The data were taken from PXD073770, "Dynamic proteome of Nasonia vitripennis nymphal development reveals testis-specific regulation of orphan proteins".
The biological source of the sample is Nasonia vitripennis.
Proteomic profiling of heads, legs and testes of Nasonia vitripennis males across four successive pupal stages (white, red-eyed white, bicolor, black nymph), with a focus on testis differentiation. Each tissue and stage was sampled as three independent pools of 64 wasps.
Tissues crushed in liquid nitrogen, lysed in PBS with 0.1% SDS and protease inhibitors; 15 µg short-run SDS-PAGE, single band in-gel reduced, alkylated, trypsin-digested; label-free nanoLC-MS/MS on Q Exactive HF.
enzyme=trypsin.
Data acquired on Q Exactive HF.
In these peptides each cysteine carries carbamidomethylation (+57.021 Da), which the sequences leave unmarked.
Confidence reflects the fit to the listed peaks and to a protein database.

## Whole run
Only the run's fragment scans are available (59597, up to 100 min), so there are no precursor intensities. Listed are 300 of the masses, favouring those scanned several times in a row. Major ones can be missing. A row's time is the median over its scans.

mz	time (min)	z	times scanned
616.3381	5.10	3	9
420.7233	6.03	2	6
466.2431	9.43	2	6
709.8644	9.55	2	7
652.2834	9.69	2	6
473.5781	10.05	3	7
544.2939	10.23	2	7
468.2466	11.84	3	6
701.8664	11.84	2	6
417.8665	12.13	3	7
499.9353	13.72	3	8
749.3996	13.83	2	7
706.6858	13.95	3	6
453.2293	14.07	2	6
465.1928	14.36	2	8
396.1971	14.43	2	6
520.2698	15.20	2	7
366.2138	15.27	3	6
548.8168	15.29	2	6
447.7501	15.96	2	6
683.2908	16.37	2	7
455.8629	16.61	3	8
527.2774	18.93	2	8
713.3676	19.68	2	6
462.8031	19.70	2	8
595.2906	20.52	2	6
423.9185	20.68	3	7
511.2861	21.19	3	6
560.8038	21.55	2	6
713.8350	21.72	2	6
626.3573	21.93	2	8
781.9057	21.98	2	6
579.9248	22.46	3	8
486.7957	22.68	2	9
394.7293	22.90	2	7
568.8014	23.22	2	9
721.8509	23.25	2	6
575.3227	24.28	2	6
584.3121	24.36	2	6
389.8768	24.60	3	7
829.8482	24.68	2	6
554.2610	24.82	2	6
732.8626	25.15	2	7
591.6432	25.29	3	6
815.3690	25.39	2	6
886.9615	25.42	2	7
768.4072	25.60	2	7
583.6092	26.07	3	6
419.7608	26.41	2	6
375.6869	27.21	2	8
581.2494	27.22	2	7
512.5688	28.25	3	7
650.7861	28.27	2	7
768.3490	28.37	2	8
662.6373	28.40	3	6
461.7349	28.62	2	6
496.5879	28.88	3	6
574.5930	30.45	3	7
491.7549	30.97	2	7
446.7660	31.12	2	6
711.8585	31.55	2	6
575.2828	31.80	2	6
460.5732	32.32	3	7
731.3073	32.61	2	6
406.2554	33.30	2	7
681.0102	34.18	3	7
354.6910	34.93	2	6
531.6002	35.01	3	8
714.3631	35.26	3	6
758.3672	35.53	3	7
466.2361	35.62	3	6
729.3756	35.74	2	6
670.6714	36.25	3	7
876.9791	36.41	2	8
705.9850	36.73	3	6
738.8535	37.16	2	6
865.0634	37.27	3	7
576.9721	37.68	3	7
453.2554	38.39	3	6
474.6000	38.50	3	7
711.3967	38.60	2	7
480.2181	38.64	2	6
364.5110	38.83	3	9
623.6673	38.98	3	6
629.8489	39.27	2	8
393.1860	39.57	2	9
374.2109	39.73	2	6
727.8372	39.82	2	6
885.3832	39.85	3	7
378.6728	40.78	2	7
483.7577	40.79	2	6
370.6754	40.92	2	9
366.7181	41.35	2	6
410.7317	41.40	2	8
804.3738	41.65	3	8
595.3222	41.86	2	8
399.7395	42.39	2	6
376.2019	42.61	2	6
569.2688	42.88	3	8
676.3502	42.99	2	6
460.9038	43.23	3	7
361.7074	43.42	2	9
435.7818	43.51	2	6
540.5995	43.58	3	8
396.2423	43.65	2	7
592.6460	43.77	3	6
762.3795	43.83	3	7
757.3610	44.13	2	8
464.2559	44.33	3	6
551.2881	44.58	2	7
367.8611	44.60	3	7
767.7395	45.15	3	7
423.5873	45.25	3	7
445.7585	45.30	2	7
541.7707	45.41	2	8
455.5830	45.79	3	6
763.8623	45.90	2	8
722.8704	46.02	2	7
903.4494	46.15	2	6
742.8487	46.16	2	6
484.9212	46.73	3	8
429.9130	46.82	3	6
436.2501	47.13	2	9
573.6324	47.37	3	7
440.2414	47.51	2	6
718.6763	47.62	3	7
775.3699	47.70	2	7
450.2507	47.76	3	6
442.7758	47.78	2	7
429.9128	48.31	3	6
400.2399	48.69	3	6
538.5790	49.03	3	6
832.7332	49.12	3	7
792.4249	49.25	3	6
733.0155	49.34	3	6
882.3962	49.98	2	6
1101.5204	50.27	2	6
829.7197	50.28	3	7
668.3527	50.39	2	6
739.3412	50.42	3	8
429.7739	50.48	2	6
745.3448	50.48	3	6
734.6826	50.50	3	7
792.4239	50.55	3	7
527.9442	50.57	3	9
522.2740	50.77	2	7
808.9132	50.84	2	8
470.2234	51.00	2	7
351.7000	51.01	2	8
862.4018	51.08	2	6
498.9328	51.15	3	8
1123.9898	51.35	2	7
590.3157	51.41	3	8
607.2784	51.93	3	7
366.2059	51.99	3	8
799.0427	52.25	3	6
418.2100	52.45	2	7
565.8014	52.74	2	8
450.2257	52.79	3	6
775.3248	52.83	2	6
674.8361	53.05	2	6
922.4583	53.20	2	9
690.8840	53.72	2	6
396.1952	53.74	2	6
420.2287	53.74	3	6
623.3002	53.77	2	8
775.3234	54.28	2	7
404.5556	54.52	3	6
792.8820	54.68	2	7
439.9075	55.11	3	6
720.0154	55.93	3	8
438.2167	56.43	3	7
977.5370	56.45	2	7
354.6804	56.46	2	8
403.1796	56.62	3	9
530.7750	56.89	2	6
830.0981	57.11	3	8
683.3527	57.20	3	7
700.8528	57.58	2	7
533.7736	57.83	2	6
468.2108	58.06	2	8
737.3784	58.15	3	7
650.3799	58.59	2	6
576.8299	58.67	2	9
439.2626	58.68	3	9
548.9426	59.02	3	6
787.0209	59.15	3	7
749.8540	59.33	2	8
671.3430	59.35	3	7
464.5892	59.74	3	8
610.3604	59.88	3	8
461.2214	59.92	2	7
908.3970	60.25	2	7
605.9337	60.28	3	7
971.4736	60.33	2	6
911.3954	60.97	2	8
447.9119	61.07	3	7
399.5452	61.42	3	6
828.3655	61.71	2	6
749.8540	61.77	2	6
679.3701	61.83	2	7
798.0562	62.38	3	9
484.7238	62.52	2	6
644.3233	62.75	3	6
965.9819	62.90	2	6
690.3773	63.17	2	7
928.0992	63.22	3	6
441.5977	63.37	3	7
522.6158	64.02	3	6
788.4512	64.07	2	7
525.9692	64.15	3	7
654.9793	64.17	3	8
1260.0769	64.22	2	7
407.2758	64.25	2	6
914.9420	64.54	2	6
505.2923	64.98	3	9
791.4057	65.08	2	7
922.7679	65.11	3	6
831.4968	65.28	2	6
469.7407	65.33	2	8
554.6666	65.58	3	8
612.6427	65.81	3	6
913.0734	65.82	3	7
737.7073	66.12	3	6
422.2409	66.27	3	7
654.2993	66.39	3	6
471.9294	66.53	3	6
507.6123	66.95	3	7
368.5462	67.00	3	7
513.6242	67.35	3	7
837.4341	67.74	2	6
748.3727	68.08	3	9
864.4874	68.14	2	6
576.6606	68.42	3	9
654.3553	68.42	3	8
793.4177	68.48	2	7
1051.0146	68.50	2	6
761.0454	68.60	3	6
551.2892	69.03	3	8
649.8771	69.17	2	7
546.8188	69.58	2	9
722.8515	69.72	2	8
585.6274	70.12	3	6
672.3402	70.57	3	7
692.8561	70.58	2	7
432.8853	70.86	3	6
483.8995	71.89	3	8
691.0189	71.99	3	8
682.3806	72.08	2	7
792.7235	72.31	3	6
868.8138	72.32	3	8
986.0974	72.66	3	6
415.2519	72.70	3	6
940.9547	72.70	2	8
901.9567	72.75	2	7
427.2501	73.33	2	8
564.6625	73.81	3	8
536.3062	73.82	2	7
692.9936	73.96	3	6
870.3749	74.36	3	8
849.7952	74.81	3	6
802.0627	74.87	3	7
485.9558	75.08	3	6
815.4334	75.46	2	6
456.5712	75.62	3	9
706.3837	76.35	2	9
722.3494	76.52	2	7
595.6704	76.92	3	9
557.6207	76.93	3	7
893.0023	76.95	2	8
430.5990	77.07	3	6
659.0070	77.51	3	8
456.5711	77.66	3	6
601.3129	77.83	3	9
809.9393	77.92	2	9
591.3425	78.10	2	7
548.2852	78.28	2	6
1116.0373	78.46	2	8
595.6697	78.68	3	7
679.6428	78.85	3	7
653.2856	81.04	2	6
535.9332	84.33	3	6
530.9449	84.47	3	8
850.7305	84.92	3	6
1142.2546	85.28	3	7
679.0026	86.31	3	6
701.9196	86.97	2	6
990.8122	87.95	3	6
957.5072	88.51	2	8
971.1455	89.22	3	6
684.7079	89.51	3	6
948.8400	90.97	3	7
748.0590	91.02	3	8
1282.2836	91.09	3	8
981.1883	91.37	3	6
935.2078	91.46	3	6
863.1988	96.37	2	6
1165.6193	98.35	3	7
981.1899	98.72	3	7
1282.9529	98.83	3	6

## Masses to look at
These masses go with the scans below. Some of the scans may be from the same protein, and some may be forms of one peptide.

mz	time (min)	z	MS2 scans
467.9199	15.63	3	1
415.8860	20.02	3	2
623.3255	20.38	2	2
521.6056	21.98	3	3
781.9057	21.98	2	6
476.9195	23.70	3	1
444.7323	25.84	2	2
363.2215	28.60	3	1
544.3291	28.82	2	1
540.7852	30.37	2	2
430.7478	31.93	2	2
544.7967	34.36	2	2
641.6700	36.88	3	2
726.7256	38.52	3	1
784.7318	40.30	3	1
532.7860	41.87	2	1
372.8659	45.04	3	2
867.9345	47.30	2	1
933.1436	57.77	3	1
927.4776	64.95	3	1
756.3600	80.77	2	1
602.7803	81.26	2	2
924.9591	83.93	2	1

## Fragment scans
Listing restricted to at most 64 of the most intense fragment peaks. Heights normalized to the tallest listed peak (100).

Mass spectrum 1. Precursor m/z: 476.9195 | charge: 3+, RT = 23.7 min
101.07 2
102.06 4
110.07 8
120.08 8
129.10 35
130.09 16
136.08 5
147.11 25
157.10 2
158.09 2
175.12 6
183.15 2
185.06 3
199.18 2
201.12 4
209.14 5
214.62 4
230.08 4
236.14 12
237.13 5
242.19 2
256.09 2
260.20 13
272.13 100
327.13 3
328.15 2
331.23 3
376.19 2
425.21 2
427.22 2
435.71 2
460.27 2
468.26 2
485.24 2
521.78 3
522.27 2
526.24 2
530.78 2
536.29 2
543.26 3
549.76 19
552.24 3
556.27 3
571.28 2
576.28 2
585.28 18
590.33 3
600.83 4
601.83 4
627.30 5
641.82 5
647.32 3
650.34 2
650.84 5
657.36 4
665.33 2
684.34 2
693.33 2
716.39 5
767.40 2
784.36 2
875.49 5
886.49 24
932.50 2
Assignments: 147.11 = y1 +K | 260.20 = y2 +L | 331.23 = y3 +A | 460.27 = y4 +E | 886.49 = y8 | 214.62 = b3++ +RRD | 543.26 = b4 +D | 272.13 = b4++ | 435.71 = b7++ +PTE | 485.24 = b8++ +V | 549.76 = b9++ +E | 585.28 = b10++ +A | 641.82 = b11++ +L | 129.10 = y1-H2O | 130.09 = y1-NH3 | 242.19 = y2-H2O | 526.24 = b4-NH3 | 576.28 = b10-H2O++ | 328.15 = int. PTE | 427.22 = int. PTEV | 627.30 = int. PTEVEA | 102.06 = immonium E
Peptide: RRDDPTEVEALK [99%]

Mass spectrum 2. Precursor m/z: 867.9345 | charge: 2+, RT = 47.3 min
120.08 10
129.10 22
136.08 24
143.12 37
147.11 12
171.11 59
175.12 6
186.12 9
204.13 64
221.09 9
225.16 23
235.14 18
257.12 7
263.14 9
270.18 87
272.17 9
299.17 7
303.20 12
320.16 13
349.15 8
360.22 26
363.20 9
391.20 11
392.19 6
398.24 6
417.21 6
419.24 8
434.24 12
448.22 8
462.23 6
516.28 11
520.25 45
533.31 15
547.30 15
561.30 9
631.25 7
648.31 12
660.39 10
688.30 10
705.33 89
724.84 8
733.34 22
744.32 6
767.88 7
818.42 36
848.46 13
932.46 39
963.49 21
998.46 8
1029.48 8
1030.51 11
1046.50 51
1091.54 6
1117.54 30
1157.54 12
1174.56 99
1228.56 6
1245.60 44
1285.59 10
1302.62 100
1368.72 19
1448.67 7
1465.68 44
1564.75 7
Assignments: 147.11 = y1 +K | 204.13 = y2 +G | 303.20 = y3 +V | 360.22 = y4 +G | 520.25 = y5 +C | 648.31 = y6 +Q | 705.33 = y7 +G | 818.42 = y8 +L | 932.46 = y9 +N | 1046.50 = y10 +N | 1117.54 = y11 +A | 1174.56 = y12 +G | 1245.60 = y13 +A | 1302.62 = y14 +G | 1465.68 = y15 +Y | 733.34 = y15++ | 1564.75 = y16 +V | 171.11 = b2 +GI | 270.18 = b3 +V | 561.30 = b6 +YGA | 129.10 = y1-H2O | 186.12 = y2-H2O | 688.30 = y7-NH3 | 1029.48 = y10-NH3 | 1157.54 = y12-NH3 | 1228.56 = y13-NH3 | 1285.59 = y14-NH3 | 1448.67 = y15-NH3 | 724.84 = y15-NH3++ | 143.12 = a2 | 533.31 = a6 | 221.09 = int. YG | 235.14 = int. VY-CO | 257.12 = int. GAGA | 263.14 = int. VY | 299.17 = int. LGQ | 320.16 = int. VYG | 349.15 = int. YGAG | 391.20 = int. VYGA | 136.08 = immonium Y
Peptide: GIVYGAGANNLGQCGVGK [99%]

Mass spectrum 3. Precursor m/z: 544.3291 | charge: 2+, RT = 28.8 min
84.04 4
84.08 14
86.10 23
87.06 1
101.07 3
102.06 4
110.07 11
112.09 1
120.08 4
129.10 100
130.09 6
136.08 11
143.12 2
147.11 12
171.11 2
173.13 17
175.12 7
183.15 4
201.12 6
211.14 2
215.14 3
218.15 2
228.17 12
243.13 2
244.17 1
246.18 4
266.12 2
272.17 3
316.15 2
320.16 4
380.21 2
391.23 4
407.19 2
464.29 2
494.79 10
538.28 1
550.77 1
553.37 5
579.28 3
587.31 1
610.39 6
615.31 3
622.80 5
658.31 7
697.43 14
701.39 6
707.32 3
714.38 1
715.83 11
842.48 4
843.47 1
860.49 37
Assignments: 147.11 = y1 +K | 246.18 = y2 +V | 553.37 = y5 +PPI | 610.39 = y6 +G | 697.43 = y7 +S | 860.49 = y8 +Y | 494.79 = y9++ +K | 228.17 = b2 +VK | 391.23 = b3 +Y | 842.48 = b8 | 129.10 = y1-H2O | 130.09 = y1-NH3 | 211.14 = b2-NH3 | 615.31 = b6-NH3 | 84.08 = immonium K-NH3 | 86.10 = immonium L/I | 136.08 = immonium Y
Peptide: VKYSGPPIVK [99%]

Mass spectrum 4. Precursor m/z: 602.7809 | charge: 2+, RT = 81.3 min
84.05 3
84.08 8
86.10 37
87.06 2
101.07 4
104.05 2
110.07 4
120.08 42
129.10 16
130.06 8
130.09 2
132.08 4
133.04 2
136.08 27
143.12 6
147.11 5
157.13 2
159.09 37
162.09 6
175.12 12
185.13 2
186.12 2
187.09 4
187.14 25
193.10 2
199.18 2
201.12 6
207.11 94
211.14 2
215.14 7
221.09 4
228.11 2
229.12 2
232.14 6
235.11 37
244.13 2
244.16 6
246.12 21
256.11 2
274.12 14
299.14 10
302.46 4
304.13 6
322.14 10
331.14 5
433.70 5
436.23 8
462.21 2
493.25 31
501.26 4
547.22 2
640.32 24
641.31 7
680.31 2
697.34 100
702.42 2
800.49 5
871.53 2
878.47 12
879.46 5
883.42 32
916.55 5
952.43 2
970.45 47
Assignments: 175.12 = y1 +R | 232.14 = y2 +G | 436.23 = y4 +GF | 493.25 = y5 +G | 640.32 = y6 +F | 697.34 = y7 +G | 883.42 = y8 +W | 970.45 = y9 +S | 235.11 = b2 +SF | 322.14 = b3 +S | 680.31 = y7-NH3 | 433.70 = y8-NH3++ | 304.13 = b3-H2O | 207.11 = a2 | 246.12 = int. SW-CO | 256.11 = int. SW-H2O | 274.12 = int. SW | 331.14 = int. SWG | 120.08 = immonium F | 159.09 = immonium W
Peptide: SFSWGFGGFGR [99%]

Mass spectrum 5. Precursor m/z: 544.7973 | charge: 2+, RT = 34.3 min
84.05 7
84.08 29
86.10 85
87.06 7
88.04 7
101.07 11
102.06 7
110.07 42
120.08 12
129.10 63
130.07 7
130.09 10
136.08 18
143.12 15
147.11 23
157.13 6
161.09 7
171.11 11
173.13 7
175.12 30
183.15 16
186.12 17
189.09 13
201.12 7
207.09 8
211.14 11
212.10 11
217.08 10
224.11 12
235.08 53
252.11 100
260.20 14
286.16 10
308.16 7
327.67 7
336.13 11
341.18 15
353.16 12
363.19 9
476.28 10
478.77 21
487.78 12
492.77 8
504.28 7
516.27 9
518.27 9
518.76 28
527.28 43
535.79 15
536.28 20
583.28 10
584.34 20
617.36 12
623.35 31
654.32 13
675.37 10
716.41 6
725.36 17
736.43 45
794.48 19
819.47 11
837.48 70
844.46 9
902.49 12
Assignments: 175.12 = y1 +R | 476.28 = y4 +LTS | 623.35 = y5 +F | 736.43 = y6 +L | 837.48 = y7 +T | 487.78 = y8++ +H | 252.11 = b2 +NH | 353.16 = b3 +T | 819.47 = y7-H2O | 478.77 = y8-H2O++ | 235.08 = b2-NH3 | 336.13 = b3-NH3 | 87.06 = a1 | 224.11 = a2 | 535.79 = precursor-H2O++ | 536.28 = precursor-NH3++ | 161.09 = int. TS-CO | 189.09 = int. TS | 86.10 = immonium L/I | 110.07 = immonium H | 120.08 = immonium F
Peptide: NHTLFLTSR [99%]
Probably co-isolated: HSVSTAAALPLPDKPK/3 at m/z 544.64, with 147.11 = y1 | 583.28 = b6 | 584.34 = y5 | 654.32 = b7 | 725.36 = b8 | 794.48 = y7

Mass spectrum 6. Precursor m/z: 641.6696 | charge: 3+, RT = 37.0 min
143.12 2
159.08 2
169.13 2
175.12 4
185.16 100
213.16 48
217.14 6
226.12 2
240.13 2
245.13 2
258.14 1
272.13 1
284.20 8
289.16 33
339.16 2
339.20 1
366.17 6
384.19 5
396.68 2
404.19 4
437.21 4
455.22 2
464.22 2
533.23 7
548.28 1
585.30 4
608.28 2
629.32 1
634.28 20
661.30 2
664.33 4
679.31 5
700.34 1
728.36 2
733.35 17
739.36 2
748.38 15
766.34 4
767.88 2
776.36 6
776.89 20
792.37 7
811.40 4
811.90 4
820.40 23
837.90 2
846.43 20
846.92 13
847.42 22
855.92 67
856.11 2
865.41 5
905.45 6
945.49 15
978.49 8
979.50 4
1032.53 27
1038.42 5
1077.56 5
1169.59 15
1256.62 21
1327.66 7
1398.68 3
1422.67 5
Assignments: 175.12 = y1 +R | 289.16 = y2 +N | 404.19 = y3 +D | 533.23 = y4 +E | 634.28 = y5 +T | 733.35 = y6 +V | 846.43 = y7 +I | 945.49 = y8 +V | 1032.53 = y9 +S | 1169.59 = y10 +H | 585.30 = y10++ | 1256.62 = y11 +S | 1327.66 = y12 +A | 664.33 = y12++ | 1398.68 = y13 +A | 748.38 = y14++ +P | 776.89 = y15++ +G | 820.40 = y16++ +S | 855.92 = y17++ +A | 905.45 = y18++ +V | 213.16 = b2 +LV | 284.20 = b3 +A | 1077.56 = b12 | 272.13 = y2-NH3 | 739.36 = y14-H2O++ | 767.88 = y15-H2O++ | 811.40 = y16-H2O++ | 846.92 = y17-H2O++ | 185.16 = a2 | 159.08 = int. AS | 226.12 = int. GPA | 240.13 = int. PAA | 258.14 = int. VAS | 464.22 = int. PAASH | 811.90 = y16-H2O++ 13C | 847.42 = y17-H2O++ 13C
Peptide: LVASGPAASHSVIVTEDNR [99%]

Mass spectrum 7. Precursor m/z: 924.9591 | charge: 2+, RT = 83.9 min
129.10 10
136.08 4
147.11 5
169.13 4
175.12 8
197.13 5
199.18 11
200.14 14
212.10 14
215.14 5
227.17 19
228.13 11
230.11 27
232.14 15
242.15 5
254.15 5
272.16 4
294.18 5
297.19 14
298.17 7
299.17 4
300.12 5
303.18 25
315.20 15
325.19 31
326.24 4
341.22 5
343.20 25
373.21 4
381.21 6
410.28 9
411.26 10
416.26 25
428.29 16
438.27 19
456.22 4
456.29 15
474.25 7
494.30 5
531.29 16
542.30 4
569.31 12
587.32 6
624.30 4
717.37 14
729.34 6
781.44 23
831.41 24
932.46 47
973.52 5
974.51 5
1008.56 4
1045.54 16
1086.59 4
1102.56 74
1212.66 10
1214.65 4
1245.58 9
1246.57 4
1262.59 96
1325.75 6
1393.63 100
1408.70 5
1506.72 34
Assignments: 175.12 = y1 +R | 232.14 = y2 +G | 303.18 = y3 +A | 416.26 = y4 +I | 531.29 = y5 +D | 717.37 = y6 +W | 831.41 = y7 +N | 932.46 = y8 +T | 1045.54 = y9 +L | 1102.56 = y10 +G | 1262.59 = y11 +C | 1393.63 = y12 +M | 1506.72 = y13 +L | 230.11 = b3 +AGT | 343.20 = b4 +L | 456.29 = b5 +L | 587.32 = b6 +M | 212.10 = b3-H2O | 325.19 = b4-H2O | 438.27 = b5-H2O | 569.31 = b6-H2O | 729.34 = b7-H2O | 315.20 = a4 | 428.29 = a5 | 197.13 = int. TL-H2O | 199.18 = int. LL-CO | 215.14 = int. TL | 227.17 = int. LL | 242.15 = int. IAG | 254.15 = int. GTL-H2O | 272.16 = int. GTL
Peptide: AGTLLMCGLTNWDIAGR [99%]

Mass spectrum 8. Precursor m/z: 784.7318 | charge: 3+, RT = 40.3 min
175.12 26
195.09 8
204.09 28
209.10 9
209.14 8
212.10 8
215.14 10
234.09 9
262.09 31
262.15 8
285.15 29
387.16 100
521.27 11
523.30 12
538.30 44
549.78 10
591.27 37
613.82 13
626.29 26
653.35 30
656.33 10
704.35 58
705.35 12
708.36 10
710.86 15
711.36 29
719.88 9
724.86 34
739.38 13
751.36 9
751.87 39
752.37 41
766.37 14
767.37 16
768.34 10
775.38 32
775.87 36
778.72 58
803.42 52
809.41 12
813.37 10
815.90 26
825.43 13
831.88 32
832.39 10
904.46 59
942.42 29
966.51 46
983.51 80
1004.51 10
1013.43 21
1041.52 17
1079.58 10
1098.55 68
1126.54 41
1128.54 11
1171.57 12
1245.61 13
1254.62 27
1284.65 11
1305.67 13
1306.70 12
Assignments: 175.12 = y1 +R | 591.27 = y6 | 704.35 = y7 +I | 803.42 = y8 +V | 904.46 = y9 +T | 1041.52 = y10 +H | 521.27 = y10++ | 1098.55 = y11 +G | 549.78 = y11++ | 613.82 = y12++ +K | 983.51 = y19++ | 387.16 = b3 +RDD | 813.37 = b7 | 942.42 = b8 +E | 1126.54 = b10 +AL | 1254.62 = b11 +K | 656.33 = b12++ +G | 724.86 = b13++ +H | 775.38 = b14++ +T | 766.37 = b14-H2O++ | 815.90 = b15-H2O++ | 778.72 = precursor-H2O+++ | 195.09 = int. GH | 775.87 = b14++ 13C
Peptide: RDDPTEVEALKGHTVIGAACGR [99%]

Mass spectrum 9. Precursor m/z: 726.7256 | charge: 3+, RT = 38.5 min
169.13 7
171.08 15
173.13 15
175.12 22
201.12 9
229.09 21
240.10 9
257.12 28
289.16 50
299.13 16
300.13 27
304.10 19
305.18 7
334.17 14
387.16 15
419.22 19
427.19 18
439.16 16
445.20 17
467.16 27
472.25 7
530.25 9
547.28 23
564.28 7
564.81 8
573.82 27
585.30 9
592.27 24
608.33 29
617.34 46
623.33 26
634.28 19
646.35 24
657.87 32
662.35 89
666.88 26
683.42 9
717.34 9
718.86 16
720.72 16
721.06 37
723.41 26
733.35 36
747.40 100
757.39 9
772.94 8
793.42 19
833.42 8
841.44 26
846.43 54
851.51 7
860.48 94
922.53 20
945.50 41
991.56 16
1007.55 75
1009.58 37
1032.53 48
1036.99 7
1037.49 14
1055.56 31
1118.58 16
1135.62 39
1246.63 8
Relative to scan 6, the neutral mass is about 255.17 Da heavier. Recurring here: that scan's y1, y2, y5, y6, y7, y8, y9 and y10++.
Assignments: 175.12 = y1 +R | 289.16 = y2 +N | 634.28 = y5 +TED | 733.35 = y6 +V | 846.43 = y7 +I | 945.50 = y8 +V | 1032.53 = y9 +S | 585.30 = y10++ +H | 683.42 = b7 | 851.51 = b9 +PA | 1009.58 = b11 +AS | 573.82 = b12++ +H | 617.34 = b13++ +S | 666.88 = b14++ +V | 723.41 = b15++ +I | 772.94 = b16++ +V | 387.16 = y3-NH3 | 991.56 = b11-H2O | 564.81 = b12-H2O++ | 608.33 = b13-H2O++ | 657.87 = b14-H2O++ | 720.72 = precursor-H2O+++ | 721.06 = precursor-NH3+++
Peptide: VRLVASGPAASHSVIVTEDNR [99%]

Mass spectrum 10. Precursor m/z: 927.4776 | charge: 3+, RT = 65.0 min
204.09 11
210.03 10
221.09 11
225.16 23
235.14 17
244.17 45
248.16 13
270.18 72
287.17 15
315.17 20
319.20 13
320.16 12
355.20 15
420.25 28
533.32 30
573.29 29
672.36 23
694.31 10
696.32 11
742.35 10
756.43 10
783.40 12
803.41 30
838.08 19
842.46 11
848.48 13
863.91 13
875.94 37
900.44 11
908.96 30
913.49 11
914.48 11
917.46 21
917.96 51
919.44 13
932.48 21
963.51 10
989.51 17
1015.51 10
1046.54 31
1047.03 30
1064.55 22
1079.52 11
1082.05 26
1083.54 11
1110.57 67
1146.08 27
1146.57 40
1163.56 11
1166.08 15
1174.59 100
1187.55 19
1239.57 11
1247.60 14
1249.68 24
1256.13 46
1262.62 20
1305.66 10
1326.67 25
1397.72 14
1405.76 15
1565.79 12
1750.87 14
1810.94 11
Relative to scan 2, this peptide measures about 1045.56 Da heavier. The peaks in common include scan 2's b3. Shifted by that mass, divided by the ion's charge: that scan's y2 to 1249.68 (y12 here), y4 to 1405.76 (y14 here), y5 to 1565.79 (y15 here), y7 to 1750.87 (y17 here), y15++ to 1256.13 (y25++ here).
Assignments: 248.16 = y2 +TK | 319.20 = y3 +A | 420.25 = y4 +T | 533.32 = y5 +I | 848.48 = y8 +AMI | 963.51 = y9 +D | 1064.55 = y10 +T | 1249.68 = y12 +GK | 1405.76 = y14 +GV | 1565.79 = y15 +C | 783.40 = y15++ | 1750.87 = y17 +GQ | 875.94 = y17++ | 932.48 = y18++ +L | 989.51 = y19++ +N | 1046.54 = y20++ +N | 1082.05 = y21++ +A | 1110.57 = y22++ +G | 1146.08 = y23++ +A | 1174.59 = y24++ +G | 1256.13 = y25++ +Y | 1305.66 = y26++ +V | 270.18 = b3 +GIV | 803.41 = b9 | 917.46 = b10 +N | 1166.08 = y24-NH3++ | 1247.60 = y25-NH3++ | 900.44 = b19-H2O++ | 221.09 = int. YG | 287.17 = int. GKT | 320.16 = int. VYG
Peptide: GIVYGAGANNLGQCGVGKTDAMIITATK [99%]

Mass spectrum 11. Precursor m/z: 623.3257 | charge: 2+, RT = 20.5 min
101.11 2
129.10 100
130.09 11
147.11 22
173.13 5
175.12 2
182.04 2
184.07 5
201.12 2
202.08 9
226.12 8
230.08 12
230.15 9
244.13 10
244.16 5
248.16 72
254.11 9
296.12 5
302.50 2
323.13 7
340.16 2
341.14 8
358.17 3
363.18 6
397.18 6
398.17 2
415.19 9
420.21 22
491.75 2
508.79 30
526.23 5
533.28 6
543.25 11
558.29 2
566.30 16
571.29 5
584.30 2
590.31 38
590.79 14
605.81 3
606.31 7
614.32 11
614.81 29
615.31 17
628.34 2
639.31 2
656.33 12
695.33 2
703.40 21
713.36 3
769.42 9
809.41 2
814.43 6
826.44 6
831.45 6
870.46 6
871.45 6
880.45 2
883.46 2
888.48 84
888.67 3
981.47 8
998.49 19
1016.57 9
Assignments: 147.11 = y1 +K | 248.16 = y2 +T | 363.18 = y3 +D | 420.21 = y4 +G | 590.31 = y6 +GL | 703.40 = y7 +L | 831.45 = y8 +Q | 888.48 = y9 +G | 1016.57 = y10 +K | 508.79 = y10++ | 566.30 = y11++ +D | 230.08 = b2 +ND | 358.17 = b3 +K | 415.19 = b4 +G | 543.25 = b5 +Q | 656.33 = b6 +L | 713.36 = b7 +G | 826.44 = b8 +L | 883.46 = b9 +G | 998.49 = b10 +D | 129.10 = y1-H2O | 130.09 = y1-NH3 | 230.15 = y2-H2O | 814.43 = y8-NH3 | 870.46 = y9-H2O | 871.45 = y9-NH3 | 340.16 = b3-H2O | 341.14 = b3-NH3 | 397.18 = b4-H2O | 398.17 = b4-NH3 | 526.23 = b5-NH3 | 639.31 = b6-NH3 | 809.41 = b8-NH3 | 202.08 = a2 | 628.34 = a6 | 614.32 = precursor-H2O++ | 614.81 = precursor-NH3++ | 244.13 = int. DK | 101.11 = immonium K
Peptide: NDKGQLGLGDTK [99%]

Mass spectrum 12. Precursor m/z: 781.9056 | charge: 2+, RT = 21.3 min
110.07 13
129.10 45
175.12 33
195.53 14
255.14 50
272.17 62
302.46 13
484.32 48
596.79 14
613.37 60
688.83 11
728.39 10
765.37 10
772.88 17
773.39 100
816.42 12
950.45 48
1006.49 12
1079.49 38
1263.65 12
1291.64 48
Assignments: 175.12 = y1 +R | 272.17 = y2 +P | 484.32 = y4 +LV | 613.37 = y5 +E | 728.39 = y6 +D | 950.45 = b8 | 1079.49 = b9 +E | 596.79 = b10++ +L | 1291.64 = b11 +V | 255.14 = y2-NH3 | 1263.65 = a11 | 773.39 = precursor-NH3++ | 110.07 = immonium H
Peptide: LGHNEQRDELVPR [99%]

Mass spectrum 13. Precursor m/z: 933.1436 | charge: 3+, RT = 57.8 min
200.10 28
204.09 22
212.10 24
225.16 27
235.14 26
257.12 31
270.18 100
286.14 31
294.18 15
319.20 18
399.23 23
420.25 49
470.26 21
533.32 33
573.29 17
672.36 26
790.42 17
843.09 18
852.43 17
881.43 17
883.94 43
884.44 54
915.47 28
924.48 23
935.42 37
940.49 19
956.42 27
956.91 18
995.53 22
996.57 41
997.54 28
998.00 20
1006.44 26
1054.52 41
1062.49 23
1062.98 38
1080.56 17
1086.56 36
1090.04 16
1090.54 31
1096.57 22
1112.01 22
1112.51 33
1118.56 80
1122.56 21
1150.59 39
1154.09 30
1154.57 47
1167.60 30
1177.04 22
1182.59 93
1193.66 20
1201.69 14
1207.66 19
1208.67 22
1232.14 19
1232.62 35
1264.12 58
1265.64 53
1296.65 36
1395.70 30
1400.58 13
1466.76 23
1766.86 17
Assignments: 319.20 = y3 +ATK | 420.25 = y4 +T | 533.32 = y5 +I | 1080.56 = y10 | 1208.67 = y11 +K | 1766.86 = y17 | 883.94 = y17++ | 940.49 = y18++ +L | 1054.52 = y20++ +NN | 1090.04 = y21++ +A | 1118.56 = y22++ +G | 1154.09 = y23++ +A | 1182.59 = y24++ +G | 1264.12 = y25++ +Y | 843.09 = y25+++ | 270.18 = b3 +GIV | 1201.69 = y12-CH4SO | 1086.56 = y22-CH4SO++ | 1150.59 = y24-CH4SO++ | 200.10 = int. AGA | 257.12 = int. GAGA | 884.44 = y17++ 13C | 1090.54 = y21++ 13C
Peptide: GIVYGAGANNLGQCGVGKTDAM[+15.9949]IITATK isolated at M+1 [90%]

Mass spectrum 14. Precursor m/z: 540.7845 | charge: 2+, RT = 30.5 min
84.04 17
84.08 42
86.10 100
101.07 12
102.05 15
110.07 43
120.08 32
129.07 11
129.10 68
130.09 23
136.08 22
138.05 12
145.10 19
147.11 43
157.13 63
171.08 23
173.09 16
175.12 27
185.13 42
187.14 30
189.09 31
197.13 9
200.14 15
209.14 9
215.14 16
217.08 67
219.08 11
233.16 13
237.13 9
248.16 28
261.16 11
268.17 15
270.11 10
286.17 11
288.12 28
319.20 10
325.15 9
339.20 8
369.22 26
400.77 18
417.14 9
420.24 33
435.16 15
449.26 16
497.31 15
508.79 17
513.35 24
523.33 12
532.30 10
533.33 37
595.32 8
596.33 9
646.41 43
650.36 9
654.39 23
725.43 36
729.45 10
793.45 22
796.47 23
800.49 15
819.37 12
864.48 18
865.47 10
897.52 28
Compared with scan 10, the neutral mass is about 1699.86 Da lighter. Recurring here: scan 10's y2, y3, y4 and y5.
Assignments: 147.11 = y1 +K | 248.16 = y2 +T | 319.20 = y3 +A | 420.24 = y4 +T | 533.33 = y5 +I | 646.41 = y6 +I | 793.45 = y7 +M[+15.9949] | 864.48 = y8 +A | 217.08 = b2 +TD | 288.12 = b3 +A | 435.16 = b4 +M[+15.9949] | 129.10 = y1-H2O | 130.09 = y1-NH3 | 729.45 = y7-CH4SO | 270.11 = b3-H2O | 417.14 = b4-H2O | 189.09 = a2 | 508.79 = precursor-CH4SO++ | 84.08 = immonium K-NH3 | 86.10 = immonium L/I
Peptide: TDAM[+15.9949]IITATK [99%]
Probably co-isolated: ALTAAGLHVTK/2 at m/z 541.32, with 185.13 = b2 | 286.17 = b3 | 654.39 = y6 | 725.43 = y7 | 796.47 = y8 | 897.52 = y9

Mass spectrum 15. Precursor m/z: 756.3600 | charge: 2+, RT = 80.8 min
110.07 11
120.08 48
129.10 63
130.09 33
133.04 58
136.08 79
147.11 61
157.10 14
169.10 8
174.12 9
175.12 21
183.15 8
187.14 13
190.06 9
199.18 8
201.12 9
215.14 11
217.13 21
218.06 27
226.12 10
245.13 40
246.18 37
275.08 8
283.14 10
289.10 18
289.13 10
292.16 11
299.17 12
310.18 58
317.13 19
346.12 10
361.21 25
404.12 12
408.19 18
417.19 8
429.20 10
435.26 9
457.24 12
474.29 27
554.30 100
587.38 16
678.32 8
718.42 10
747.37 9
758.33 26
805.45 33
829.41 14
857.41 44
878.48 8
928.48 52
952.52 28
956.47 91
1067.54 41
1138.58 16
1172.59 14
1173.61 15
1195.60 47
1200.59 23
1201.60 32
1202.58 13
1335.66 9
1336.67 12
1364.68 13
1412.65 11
Assignments: 147.11 = y1 +K | 246.18 = y2 +V | 361.21 = y3 +D | 474.29 = y4 +L | 587.38 = y5 +I | 718.42 = y6 +M | 805.45 = y7 +S | 952.52 = y8 +F | 1067.54 = y9 +D | 1138.58 = y10 +A | 1195.60 = y11 +G | 678.32 = y12++ +C | 1412.65 = y13 +G | 157.10 = b2 +VG | 317.13 = b3 +C | 130.09 = y1-NH3 | 129.10 = a2 | 289.13 = a3 | 275.08 = int. GCG | 289.10 = int. CGA | 346.12 = int. GCGA | 404.12 = int. CGAD | 120.08 = immonium F | 133.04 = immonium C(cam)
Peptide: VGCGADFSMILDVK [90%]
Probably co-isolated: RDWWNVVPFYK/2 at m/z 755.39, with 310.18 = y2 | 457.24 = y3 | 554.30 = y4 | 758.33 = b5 | 857.41 = b6 | 956.47 = b7 | 1200.59 = b9

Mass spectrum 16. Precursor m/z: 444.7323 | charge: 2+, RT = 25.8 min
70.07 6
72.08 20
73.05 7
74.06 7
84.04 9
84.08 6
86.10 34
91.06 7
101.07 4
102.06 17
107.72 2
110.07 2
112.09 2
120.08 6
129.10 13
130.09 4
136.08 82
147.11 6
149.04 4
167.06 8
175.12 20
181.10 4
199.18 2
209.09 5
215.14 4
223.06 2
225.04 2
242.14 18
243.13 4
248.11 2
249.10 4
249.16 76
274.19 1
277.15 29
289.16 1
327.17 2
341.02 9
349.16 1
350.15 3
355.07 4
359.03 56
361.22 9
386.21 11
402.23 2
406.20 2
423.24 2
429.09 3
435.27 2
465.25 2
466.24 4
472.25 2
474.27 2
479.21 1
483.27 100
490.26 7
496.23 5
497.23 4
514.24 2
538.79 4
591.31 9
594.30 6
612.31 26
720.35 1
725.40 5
Assignments: 175.12 = y1 +R | 289.16 = y2 +N | 386.21 = y3 +P | 483.27 = y4 +P | 242.14 = y4++ | 612.31 = y5 +E | 725.40 = y6 +L | 277.15 = b2 +YL | 406.20 = b3 +E | 465.25 = y4-H2O | 466.24 = y4-NH3 | 594.30 = y5-H2O | 249.16 = a2 | 215.14 = int. LE-CO | 243.13 = int. LE | 70.07 = immonium P | 84.04 = immonium E-H2O | 86.10 = immonium L/I | 102.06 = immonium E | 112.09 = immonium R-NH3 | 136.08 = immonium Y
Peptide: YLEPPNR [99%]

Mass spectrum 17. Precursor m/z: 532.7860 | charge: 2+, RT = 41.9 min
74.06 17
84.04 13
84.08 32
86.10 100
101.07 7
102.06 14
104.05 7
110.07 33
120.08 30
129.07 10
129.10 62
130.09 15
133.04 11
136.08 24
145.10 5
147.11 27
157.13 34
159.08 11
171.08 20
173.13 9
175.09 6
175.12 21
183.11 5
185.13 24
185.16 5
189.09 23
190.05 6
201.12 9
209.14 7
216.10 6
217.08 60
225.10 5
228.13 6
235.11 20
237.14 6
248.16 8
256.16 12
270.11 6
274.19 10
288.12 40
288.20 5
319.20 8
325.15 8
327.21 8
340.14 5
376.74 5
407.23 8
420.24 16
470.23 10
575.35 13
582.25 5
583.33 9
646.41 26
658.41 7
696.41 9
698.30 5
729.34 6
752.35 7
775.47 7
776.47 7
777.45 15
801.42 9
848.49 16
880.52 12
Compared with scan 14, this peptide measures about 16.00 Da lighter. The peaks in common include that scan's b2, b3, y1, y2, y3, y4 and y6. Moved by the same mass: that scan's y7 to 777.45, y8 to 848.49.
Assignments: 147.11 = y1 +K | 248.16 = y2 +T | 319.20 = y3 +A | 420.24 = y4 +T | 646.41 = y6 +II | 777.45 = y7 +M | 848.49 = y8 +A | 217.08 = b2 +TD | 288.12 = b3 +A | 129.10 = y1-H2O | 130.09 = y1-NH3 | 270.11 = b3-H2O | 74.06 = a1 | 189.09 = a2 | 84.08 = immonium K-NH3 | 86.10 = immonium L/I | 104.05 = immonium M
Peptide: TDAMIITATK [99%]

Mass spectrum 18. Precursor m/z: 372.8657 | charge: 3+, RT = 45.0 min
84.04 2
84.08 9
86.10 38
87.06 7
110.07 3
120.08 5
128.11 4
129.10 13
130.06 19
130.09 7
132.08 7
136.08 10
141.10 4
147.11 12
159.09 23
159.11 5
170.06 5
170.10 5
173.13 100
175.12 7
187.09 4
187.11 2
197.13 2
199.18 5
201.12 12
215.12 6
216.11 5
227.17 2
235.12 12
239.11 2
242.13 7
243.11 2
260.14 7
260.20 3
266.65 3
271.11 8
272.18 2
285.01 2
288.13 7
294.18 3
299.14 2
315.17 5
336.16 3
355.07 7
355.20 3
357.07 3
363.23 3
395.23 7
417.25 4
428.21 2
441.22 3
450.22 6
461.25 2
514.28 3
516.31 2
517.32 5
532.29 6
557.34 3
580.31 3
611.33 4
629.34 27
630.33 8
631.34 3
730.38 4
Assignments: 147.11 = y1 +K | 294.18 = y2 +F | 395.23 = y3 +T | 532.29 = y4 +H | 266.65 = y4++ | 629.34 = y5 +P | 315.17 = y5++ | 730.38 = y6 +T | 201.12 = b2 +SL | 129.10 = y1-H2O | 130.09 = y1-NH3 | 514.28 = y4-H2O | 611.33 = y5-H2O | 450.22 = y7-NH3++ | 173.13 = a2 | 235.12 = int. PH | 239.11 = int. HT | 260.14 = int. WT-CO | 288.13 = int. WT | 336.16 = int. TPH | 84.08 = immonium K-NH3 | 86.10 = immonium L/I | 110.07 = immonium H | 120.08 = immonium F | 159.09 = immonium W
Peptide: SLWTPHTFK [99%]

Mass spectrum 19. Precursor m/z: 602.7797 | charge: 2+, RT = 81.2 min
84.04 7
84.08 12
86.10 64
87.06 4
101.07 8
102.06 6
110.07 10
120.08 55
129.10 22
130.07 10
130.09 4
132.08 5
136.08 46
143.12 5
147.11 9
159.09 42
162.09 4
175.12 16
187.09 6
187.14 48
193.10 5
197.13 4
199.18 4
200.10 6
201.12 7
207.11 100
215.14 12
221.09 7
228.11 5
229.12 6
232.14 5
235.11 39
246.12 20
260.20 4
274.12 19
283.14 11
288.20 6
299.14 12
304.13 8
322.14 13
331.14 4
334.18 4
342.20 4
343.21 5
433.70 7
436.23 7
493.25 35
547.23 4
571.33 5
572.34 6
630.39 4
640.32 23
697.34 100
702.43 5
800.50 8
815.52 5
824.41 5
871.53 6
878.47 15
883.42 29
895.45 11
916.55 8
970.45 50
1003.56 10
Same precursor as scan 4 and at about the same time. Shared peaks include that scan's y1, y2, y4, y5, y6, y7, y8 and y9.
Assignments: 175.12 = y1 +R | 232.14 = y2 +G | 436.23 = y4 +GF | 493.25 = y5 +G | 640.32 = y6 +F | 697.34 = y7 +G | 883.42 = y8 +W | 970.45 = y9 +S | 235.11 = b2 +SF | 322.14 = b3 +S | 433.70 = y8-NH3++ | 304.13 = b3-H2O | 547.23 = b5-H2O | 207.11 = a2 | 246.12 = int. SW-CO | 274.12 = int. SW | 331.14 = int. SWG | 120.08 = immonium F | 159.09 = immonium W
Peptide: SFSWGFGGFGR [99%]

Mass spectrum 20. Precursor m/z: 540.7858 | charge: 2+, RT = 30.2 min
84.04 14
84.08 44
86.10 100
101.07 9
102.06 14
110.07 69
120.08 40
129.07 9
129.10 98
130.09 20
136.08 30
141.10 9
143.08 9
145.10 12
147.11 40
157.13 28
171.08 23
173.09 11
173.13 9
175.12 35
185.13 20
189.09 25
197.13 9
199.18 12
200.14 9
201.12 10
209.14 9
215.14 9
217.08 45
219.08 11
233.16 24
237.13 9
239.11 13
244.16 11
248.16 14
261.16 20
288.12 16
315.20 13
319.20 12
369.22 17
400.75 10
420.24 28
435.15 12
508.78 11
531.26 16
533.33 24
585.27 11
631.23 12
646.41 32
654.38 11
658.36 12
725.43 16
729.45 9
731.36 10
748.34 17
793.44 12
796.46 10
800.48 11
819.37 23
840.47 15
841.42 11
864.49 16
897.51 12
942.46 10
Same precursor as scan 14 and at about the same time. The peaks in common include that scan's y1, y2, y3, y4, y5, y6, y7 and y8.
Assignments: 147.11 = y1 +K | 248.16 = y2 +T | 319.20 = y3 +A | 420.24 = y4 +T | 533.33 = y5 +I | 646.41 = y6 +I | 793.44 = y7 +M[+15.9949] | 864.49 = y8 +A | 217.08 = b2 +TD | 288.12 = b3 +A | 435.15 = b4 +M[+15.9949] | 129.10 = y1-H2O | 130.09 = y1-NH3 | 315.20 = y6-NH3++ | 729.45 = y7-CH4SO | 189.09 = a2 | 508.78 = precursor-CH4SO++ | 84.08 = immonium K-NH3 | 86.10 = immonium L/I
Peptide: TDAM[+15.9949]IITATK [99%]

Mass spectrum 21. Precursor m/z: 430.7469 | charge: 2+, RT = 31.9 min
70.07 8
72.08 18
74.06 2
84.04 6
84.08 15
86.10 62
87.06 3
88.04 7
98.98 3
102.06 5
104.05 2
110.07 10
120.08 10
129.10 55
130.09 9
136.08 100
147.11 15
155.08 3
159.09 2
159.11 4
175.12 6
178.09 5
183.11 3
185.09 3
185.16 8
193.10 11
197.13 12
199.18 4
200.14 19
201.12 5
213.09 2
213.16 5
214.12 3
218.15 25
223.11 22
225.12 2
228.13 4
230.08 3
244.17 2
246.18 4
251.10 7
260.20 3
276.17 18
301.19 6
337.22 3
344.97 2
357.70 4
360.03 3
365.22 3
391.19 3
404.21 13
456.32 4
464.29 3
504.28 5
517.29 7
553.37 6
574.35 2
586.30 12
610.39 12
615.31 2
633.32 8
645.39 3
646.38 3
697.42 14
Relative to scan 3, this peptide measures about 227.16 Da lighter. The peaks in common include that scan's y1, y2, y5, y6 and y7. Shifted by that mass: that scan's b8 to 615.31 (b6 here).
Assignments: 147.11 = y1 +K | 246.18 = y2 +V | 456.32 = y4 +PI | 553.37 = y5 +P | 610.39 = y6 +G | 697.42 = y7 +S | 251.10 = b2 +YS | 615.31 = b6 | 129.10 = y1-H2O | 130.09 = y1-NH3 | 223.11 = a2 | 155.08 = int. GP | 185.16 = int. IV-CO | 213.16 = int. IV | 365.22 = int. GPPI | 70.07 = immonium P | 72.08 = immonium V | 84.08 = immonium K-NH3 | 86.10 = immonium L/I | 136.08 = immonium Y
Peptide: YSGPPIVK [99%]

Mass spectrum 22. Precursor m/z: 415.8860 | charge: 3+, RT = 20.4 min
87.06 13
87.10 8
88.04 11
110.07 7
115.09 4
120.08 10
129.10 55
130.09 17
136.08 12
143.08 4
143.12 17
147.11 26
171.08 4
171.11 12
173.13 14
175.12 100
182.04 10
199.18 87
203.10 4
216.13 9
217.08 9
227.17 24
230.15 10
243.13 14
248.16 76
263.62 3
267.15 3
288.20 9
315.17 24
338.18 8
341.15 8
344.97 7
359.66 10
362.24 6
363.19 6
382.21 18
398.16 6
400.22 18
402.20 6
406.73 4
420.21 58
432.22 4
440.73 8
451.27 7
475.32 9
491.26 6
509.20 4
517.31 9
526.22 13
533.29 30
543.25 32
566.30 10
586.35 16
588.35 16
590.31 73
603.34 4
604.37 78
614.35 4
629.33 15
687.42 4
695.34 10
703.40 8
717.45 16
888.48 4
The same neutral mass as scan 11, at another charge and at about the same time. Shared peaks include scan 11's b5, y1, y2, y3, y4, y6, y7 and y9.
Assignments: 147.11 = y1 +K | 248.16 = y2 +T | 363.19 = y3 +D | 420.21 = y4 +G | 533.29 = y5 +L | 267.15 = y5++ | 590.31 = y6 +G | 703.40 = y7 +L | 888.48 = y9 +GQ | 543.25 = b5 | 129.10 = y1-H2O | 130.09 = y1-NH3 | 230.15 = y2-H2O | 402.20 = y4-H2O | 341.15 = b3-NH3 | 171.08 = b3-NH3++ | 398.16 = b4-NH3 | 526.22 = b5-NH3 | 263.62 = b5-NH3++ | 695.34 = b7-H2O | 87.06 = a1 | 88.04 = immonium D
Peptide: NDKGQLGLGDTK [99%]

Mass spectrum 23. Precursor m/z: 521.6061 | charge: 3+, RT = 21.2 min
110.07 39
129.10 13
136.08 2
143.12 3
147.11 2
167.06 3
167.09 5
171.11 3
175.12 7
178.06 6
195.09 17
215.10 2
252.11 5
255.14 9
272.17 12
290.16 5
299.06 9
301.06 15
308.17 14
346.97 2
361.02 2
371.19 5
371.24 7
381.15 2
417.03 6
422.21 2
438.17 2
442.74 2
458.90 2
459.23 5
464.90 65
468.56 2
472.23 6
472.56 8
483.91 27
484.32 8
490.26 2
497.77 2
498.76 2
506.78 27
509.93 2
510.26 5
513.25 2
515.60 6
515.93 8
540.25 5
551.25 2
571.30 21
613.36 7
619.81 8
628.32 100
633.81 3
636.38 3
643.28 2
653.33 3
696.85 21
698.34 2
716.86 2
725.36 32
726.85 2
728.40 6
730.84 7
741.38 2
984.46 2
Same neutral mass as scan 12, in a different charge state and at about the same time. The peaks in common include scan 12's y1, y2, y4, y5 and y6.
Assignments: 175.12 = y1 +R | 272.17 = y2 +P | 371.24 = y3 +V | 484.32 = y4 +L | 613.36 = y5 +E | 728.40 = y6 +D | 442.74 = y7++ +R | 506.78 = y8++ +Q | 571.30 = y9++ +E | 628.32 = y10++ +N | 696.85 = y11++ +H | 464.90 = y11+++ | 725.36 = y12++ +G | 483.91 = y12+++ | 171.11 = b2 +LG | 308.17 = b3 +H | 422.21 = b4 +N | 551.25 = b5 +E | 540.25 = b9++ | 255.14 = y2-NH3 | 497.77 = y8-H2O++ | 619.81 = y10-NH3++ | 716.86 = y12-NH3++ | 290.16 = b3-H2O | 143.12 = a2 | 515.60 = precursor-H2O+++ | 515.93 = precursor-NH3+++ | 167.09 = int. GH-CO | 195.09 = int. GH | 252.11 = int. HN | 381.15 = int. HNE | 438.17 = int. GHNE | 110.07 = immonium H
Peptide: LGHNEQRDELVPR [99%]

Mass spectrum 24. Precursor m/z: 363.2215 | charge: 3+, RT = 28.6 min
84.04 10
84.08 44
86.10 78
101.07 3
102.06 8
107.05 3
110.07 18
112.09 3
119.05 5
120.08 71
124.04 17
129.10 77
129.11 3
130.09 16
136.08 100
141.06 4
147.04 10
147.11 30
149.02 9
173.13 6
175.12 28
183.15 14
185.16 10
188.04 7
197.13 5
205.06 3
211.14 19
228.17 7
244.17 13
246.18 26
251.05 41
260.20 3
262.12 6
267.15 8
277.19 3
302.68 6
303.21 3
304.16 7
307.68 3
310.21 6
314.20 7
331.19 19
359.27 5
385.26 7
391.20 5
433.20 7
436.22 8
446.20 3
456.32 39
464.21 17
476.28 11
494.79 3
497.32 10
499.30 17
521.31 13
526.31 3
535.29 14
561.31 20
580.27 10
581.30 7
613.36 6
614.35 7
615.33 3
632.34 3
Same neutral mass as scan 3, at another charge and at about the same time. The peaks in common include scan 3's b2, y1, y2 and y9++.
Assignments: 147.11 = y1 +K | 246.18 = y2 +V | 359.27 = y3 +I | 456.32 = y4 +P | 277.19 = y5++ +P | 494.79 = y9++ | 228.17 = b2 +VK | 535.29 = b5 +YSG | 632.34 = b6 +P | 129.10 = y1-H2O | 130.09 = y1-NH3 | 211.14 = b2-NH3 | 310.21 = int. PIV | 436.22 = int. KYSG | 84.08 = immonium K-NH3 | 86.10 = immonium L/I | 136.08 = immonium Y
Peptide: VKYSGPPIVK [99%]

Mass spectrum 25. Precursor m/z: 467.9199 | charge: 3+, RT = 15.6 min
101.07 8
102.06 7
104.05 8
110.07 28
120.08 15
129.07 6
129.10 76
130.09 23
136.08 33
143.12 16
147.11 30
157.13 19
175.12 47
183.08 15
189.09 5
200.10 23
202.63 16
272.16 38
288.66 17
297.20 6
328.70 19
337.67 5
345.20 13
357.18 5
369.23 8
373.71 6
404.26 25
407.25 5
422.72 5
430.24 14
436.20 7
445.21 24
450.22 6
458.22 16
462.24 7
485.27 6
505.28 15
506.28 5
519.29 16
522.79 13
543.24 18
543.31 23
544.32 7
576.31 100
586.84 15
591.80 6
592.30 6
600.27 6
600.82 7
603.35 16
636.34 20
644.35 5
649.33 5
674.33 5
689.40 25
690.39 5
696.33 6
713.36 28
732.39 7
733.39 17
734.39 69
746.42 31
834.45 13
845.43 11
Compared with scan 11, the neutral mass is about 156.10 Da heavier. Shared peaks include that scan's b5 and b7. Shifted by that mass, divided by the ion's charge: scan 11's y2 to 404.26 (y3 here), y3 to 519.29 (y4 here), y4 to 576.31 (y5 here), y6 to 746.42 (y7 here), y10++ to 586.84 (y11++ here).
Assignments: 175.12 = y1 +R | 404.26 = y3 +TK | 202.63 = y3++ | 519.29 = y4 +D | 576.31 = y5 +G | 288.66 = y5++ | 689.40 = y6 +L | 345.20 = y6++ | 746.42 = y7 +G | 373.71 = y7++ | 522.79 = y10++ +GQL | 586.84 = y11++ +K | 644.35 = y12++ +D | 543.24 = b5 | 713.36 = b7 +LG | 357.18 = b7++ | 485.27 = y9-H2O++ | 696.33 = b7-NH3 | 462.24 = precursor-NH3+++ | 101.07 = immonium Q
Peptide: NDKGQLGLGDTKR [99%]

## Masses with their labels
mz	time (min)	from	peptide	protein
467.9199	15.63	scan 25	NDKGQLGLGDTKR	Protein RCC2 homolog (A0A7M7QRQ6)
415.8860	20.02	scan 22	NDKGQLGLGDTK	Protein RCC2 homolog (A0A7M7QRQ6)
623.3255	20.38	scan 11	NDKGQLGLGDTK	Protein RCC2 homolog (A0A7M7QRQ6)
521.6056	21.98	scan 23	LGHNEQRDELVPR	Protein RCC2 homolog (A0A7M7QRQ6)
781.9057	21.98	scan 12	LGHNEQRDELVPR	Protein RCC2 homolog (A0A7M7QRQ6)
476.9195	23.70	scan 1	RRDDPTEVEALK	Protein RCC2 homolog (A0A7M7QRQ6)
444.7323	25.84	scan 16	YLEPPNR	Protein RCC2 homolog (A0A7M7QRQ6)
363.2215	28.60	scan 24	VKYSGPPIVK	Protein RCC2 homolog (A0A7M7QRQ6)
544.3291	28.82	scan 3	VKYSGPPIVK	Protein RCC2 homolog (A0A7M7QRQ6)
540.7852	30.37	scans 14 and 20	TDAM[+15.9949]IITATK	Protein RCC2 homolog (A0A7M7QRQ6)
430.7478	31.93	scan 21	YSGPPIVK	Protein RCC2 homolog (A0A7M7QRQ6)
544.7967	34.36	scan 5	NHTLFLTSR	Protein RCC2 homolog (A0A7M7QRQ6)
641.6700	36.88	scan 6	LVASGPAASHSVIVTEDNR	Protein RCC2 homolog (A0A7M7QRQ6)
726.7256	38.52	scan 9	VRLVASGPAASHSVIVTEDNR	Protein RCC2 homolog (A0A7M7QRQ6)
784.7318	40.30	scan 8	RDDPTEVEALKGHTVIGAACGR	Protein RCC2 homolog (A0A7M7QRQ6)
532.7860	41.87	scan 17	TDAMIITATK	Protein RCC2 homolog (A0A7M7QRQ6)
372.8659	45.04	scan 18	SLWTPHTFK	Protein RCC2 homolog (A0A7M7QRQ6)
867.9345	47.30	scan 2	GIVYGAGANNLGQCGVGK	Protein RCC2 homolog (A0A7M7QRQ6)
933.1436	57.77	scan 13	GIVYGAGANNLGQCGVGKTDAM[+15.9949]IITATK isolated at M+1	Protein RCC2 homolog (A0A7M7QRQ6)
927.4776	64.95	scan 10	GIVYGAGANNLGQCGVGKTDAMIITATK	Protein RCC2 homolog (A0A7M7QRQ6)
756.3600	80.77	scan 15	VGCGADFSMILDVK	Protein RCC2 homolog (A0A7M7QRQ6)
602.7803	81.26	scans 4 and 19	SFSWGFGGFGR	Protein RCC2 homolog (A0A7M7QRQ6)
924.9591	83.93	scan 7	AGTLLMCGLTNWDIAGR	Protein RCC2 homolog (A0A7M7QRQ6)

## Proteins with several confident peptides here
- Scans 1, 2, 3, 4, 5, 6, 7, 8, 9, 10, 11, 12, 13, 14, 15, 16, 17, 18, 19, 20, 21, 22, 23, 24 and 25: 18 peptides of Protein RCC2 homolog (100119107, A0A7M7QRQ6). These scans cover residues 73-89, 103-111, 118-138, 145-240, 319-342 and 346-352 of its 486 residues.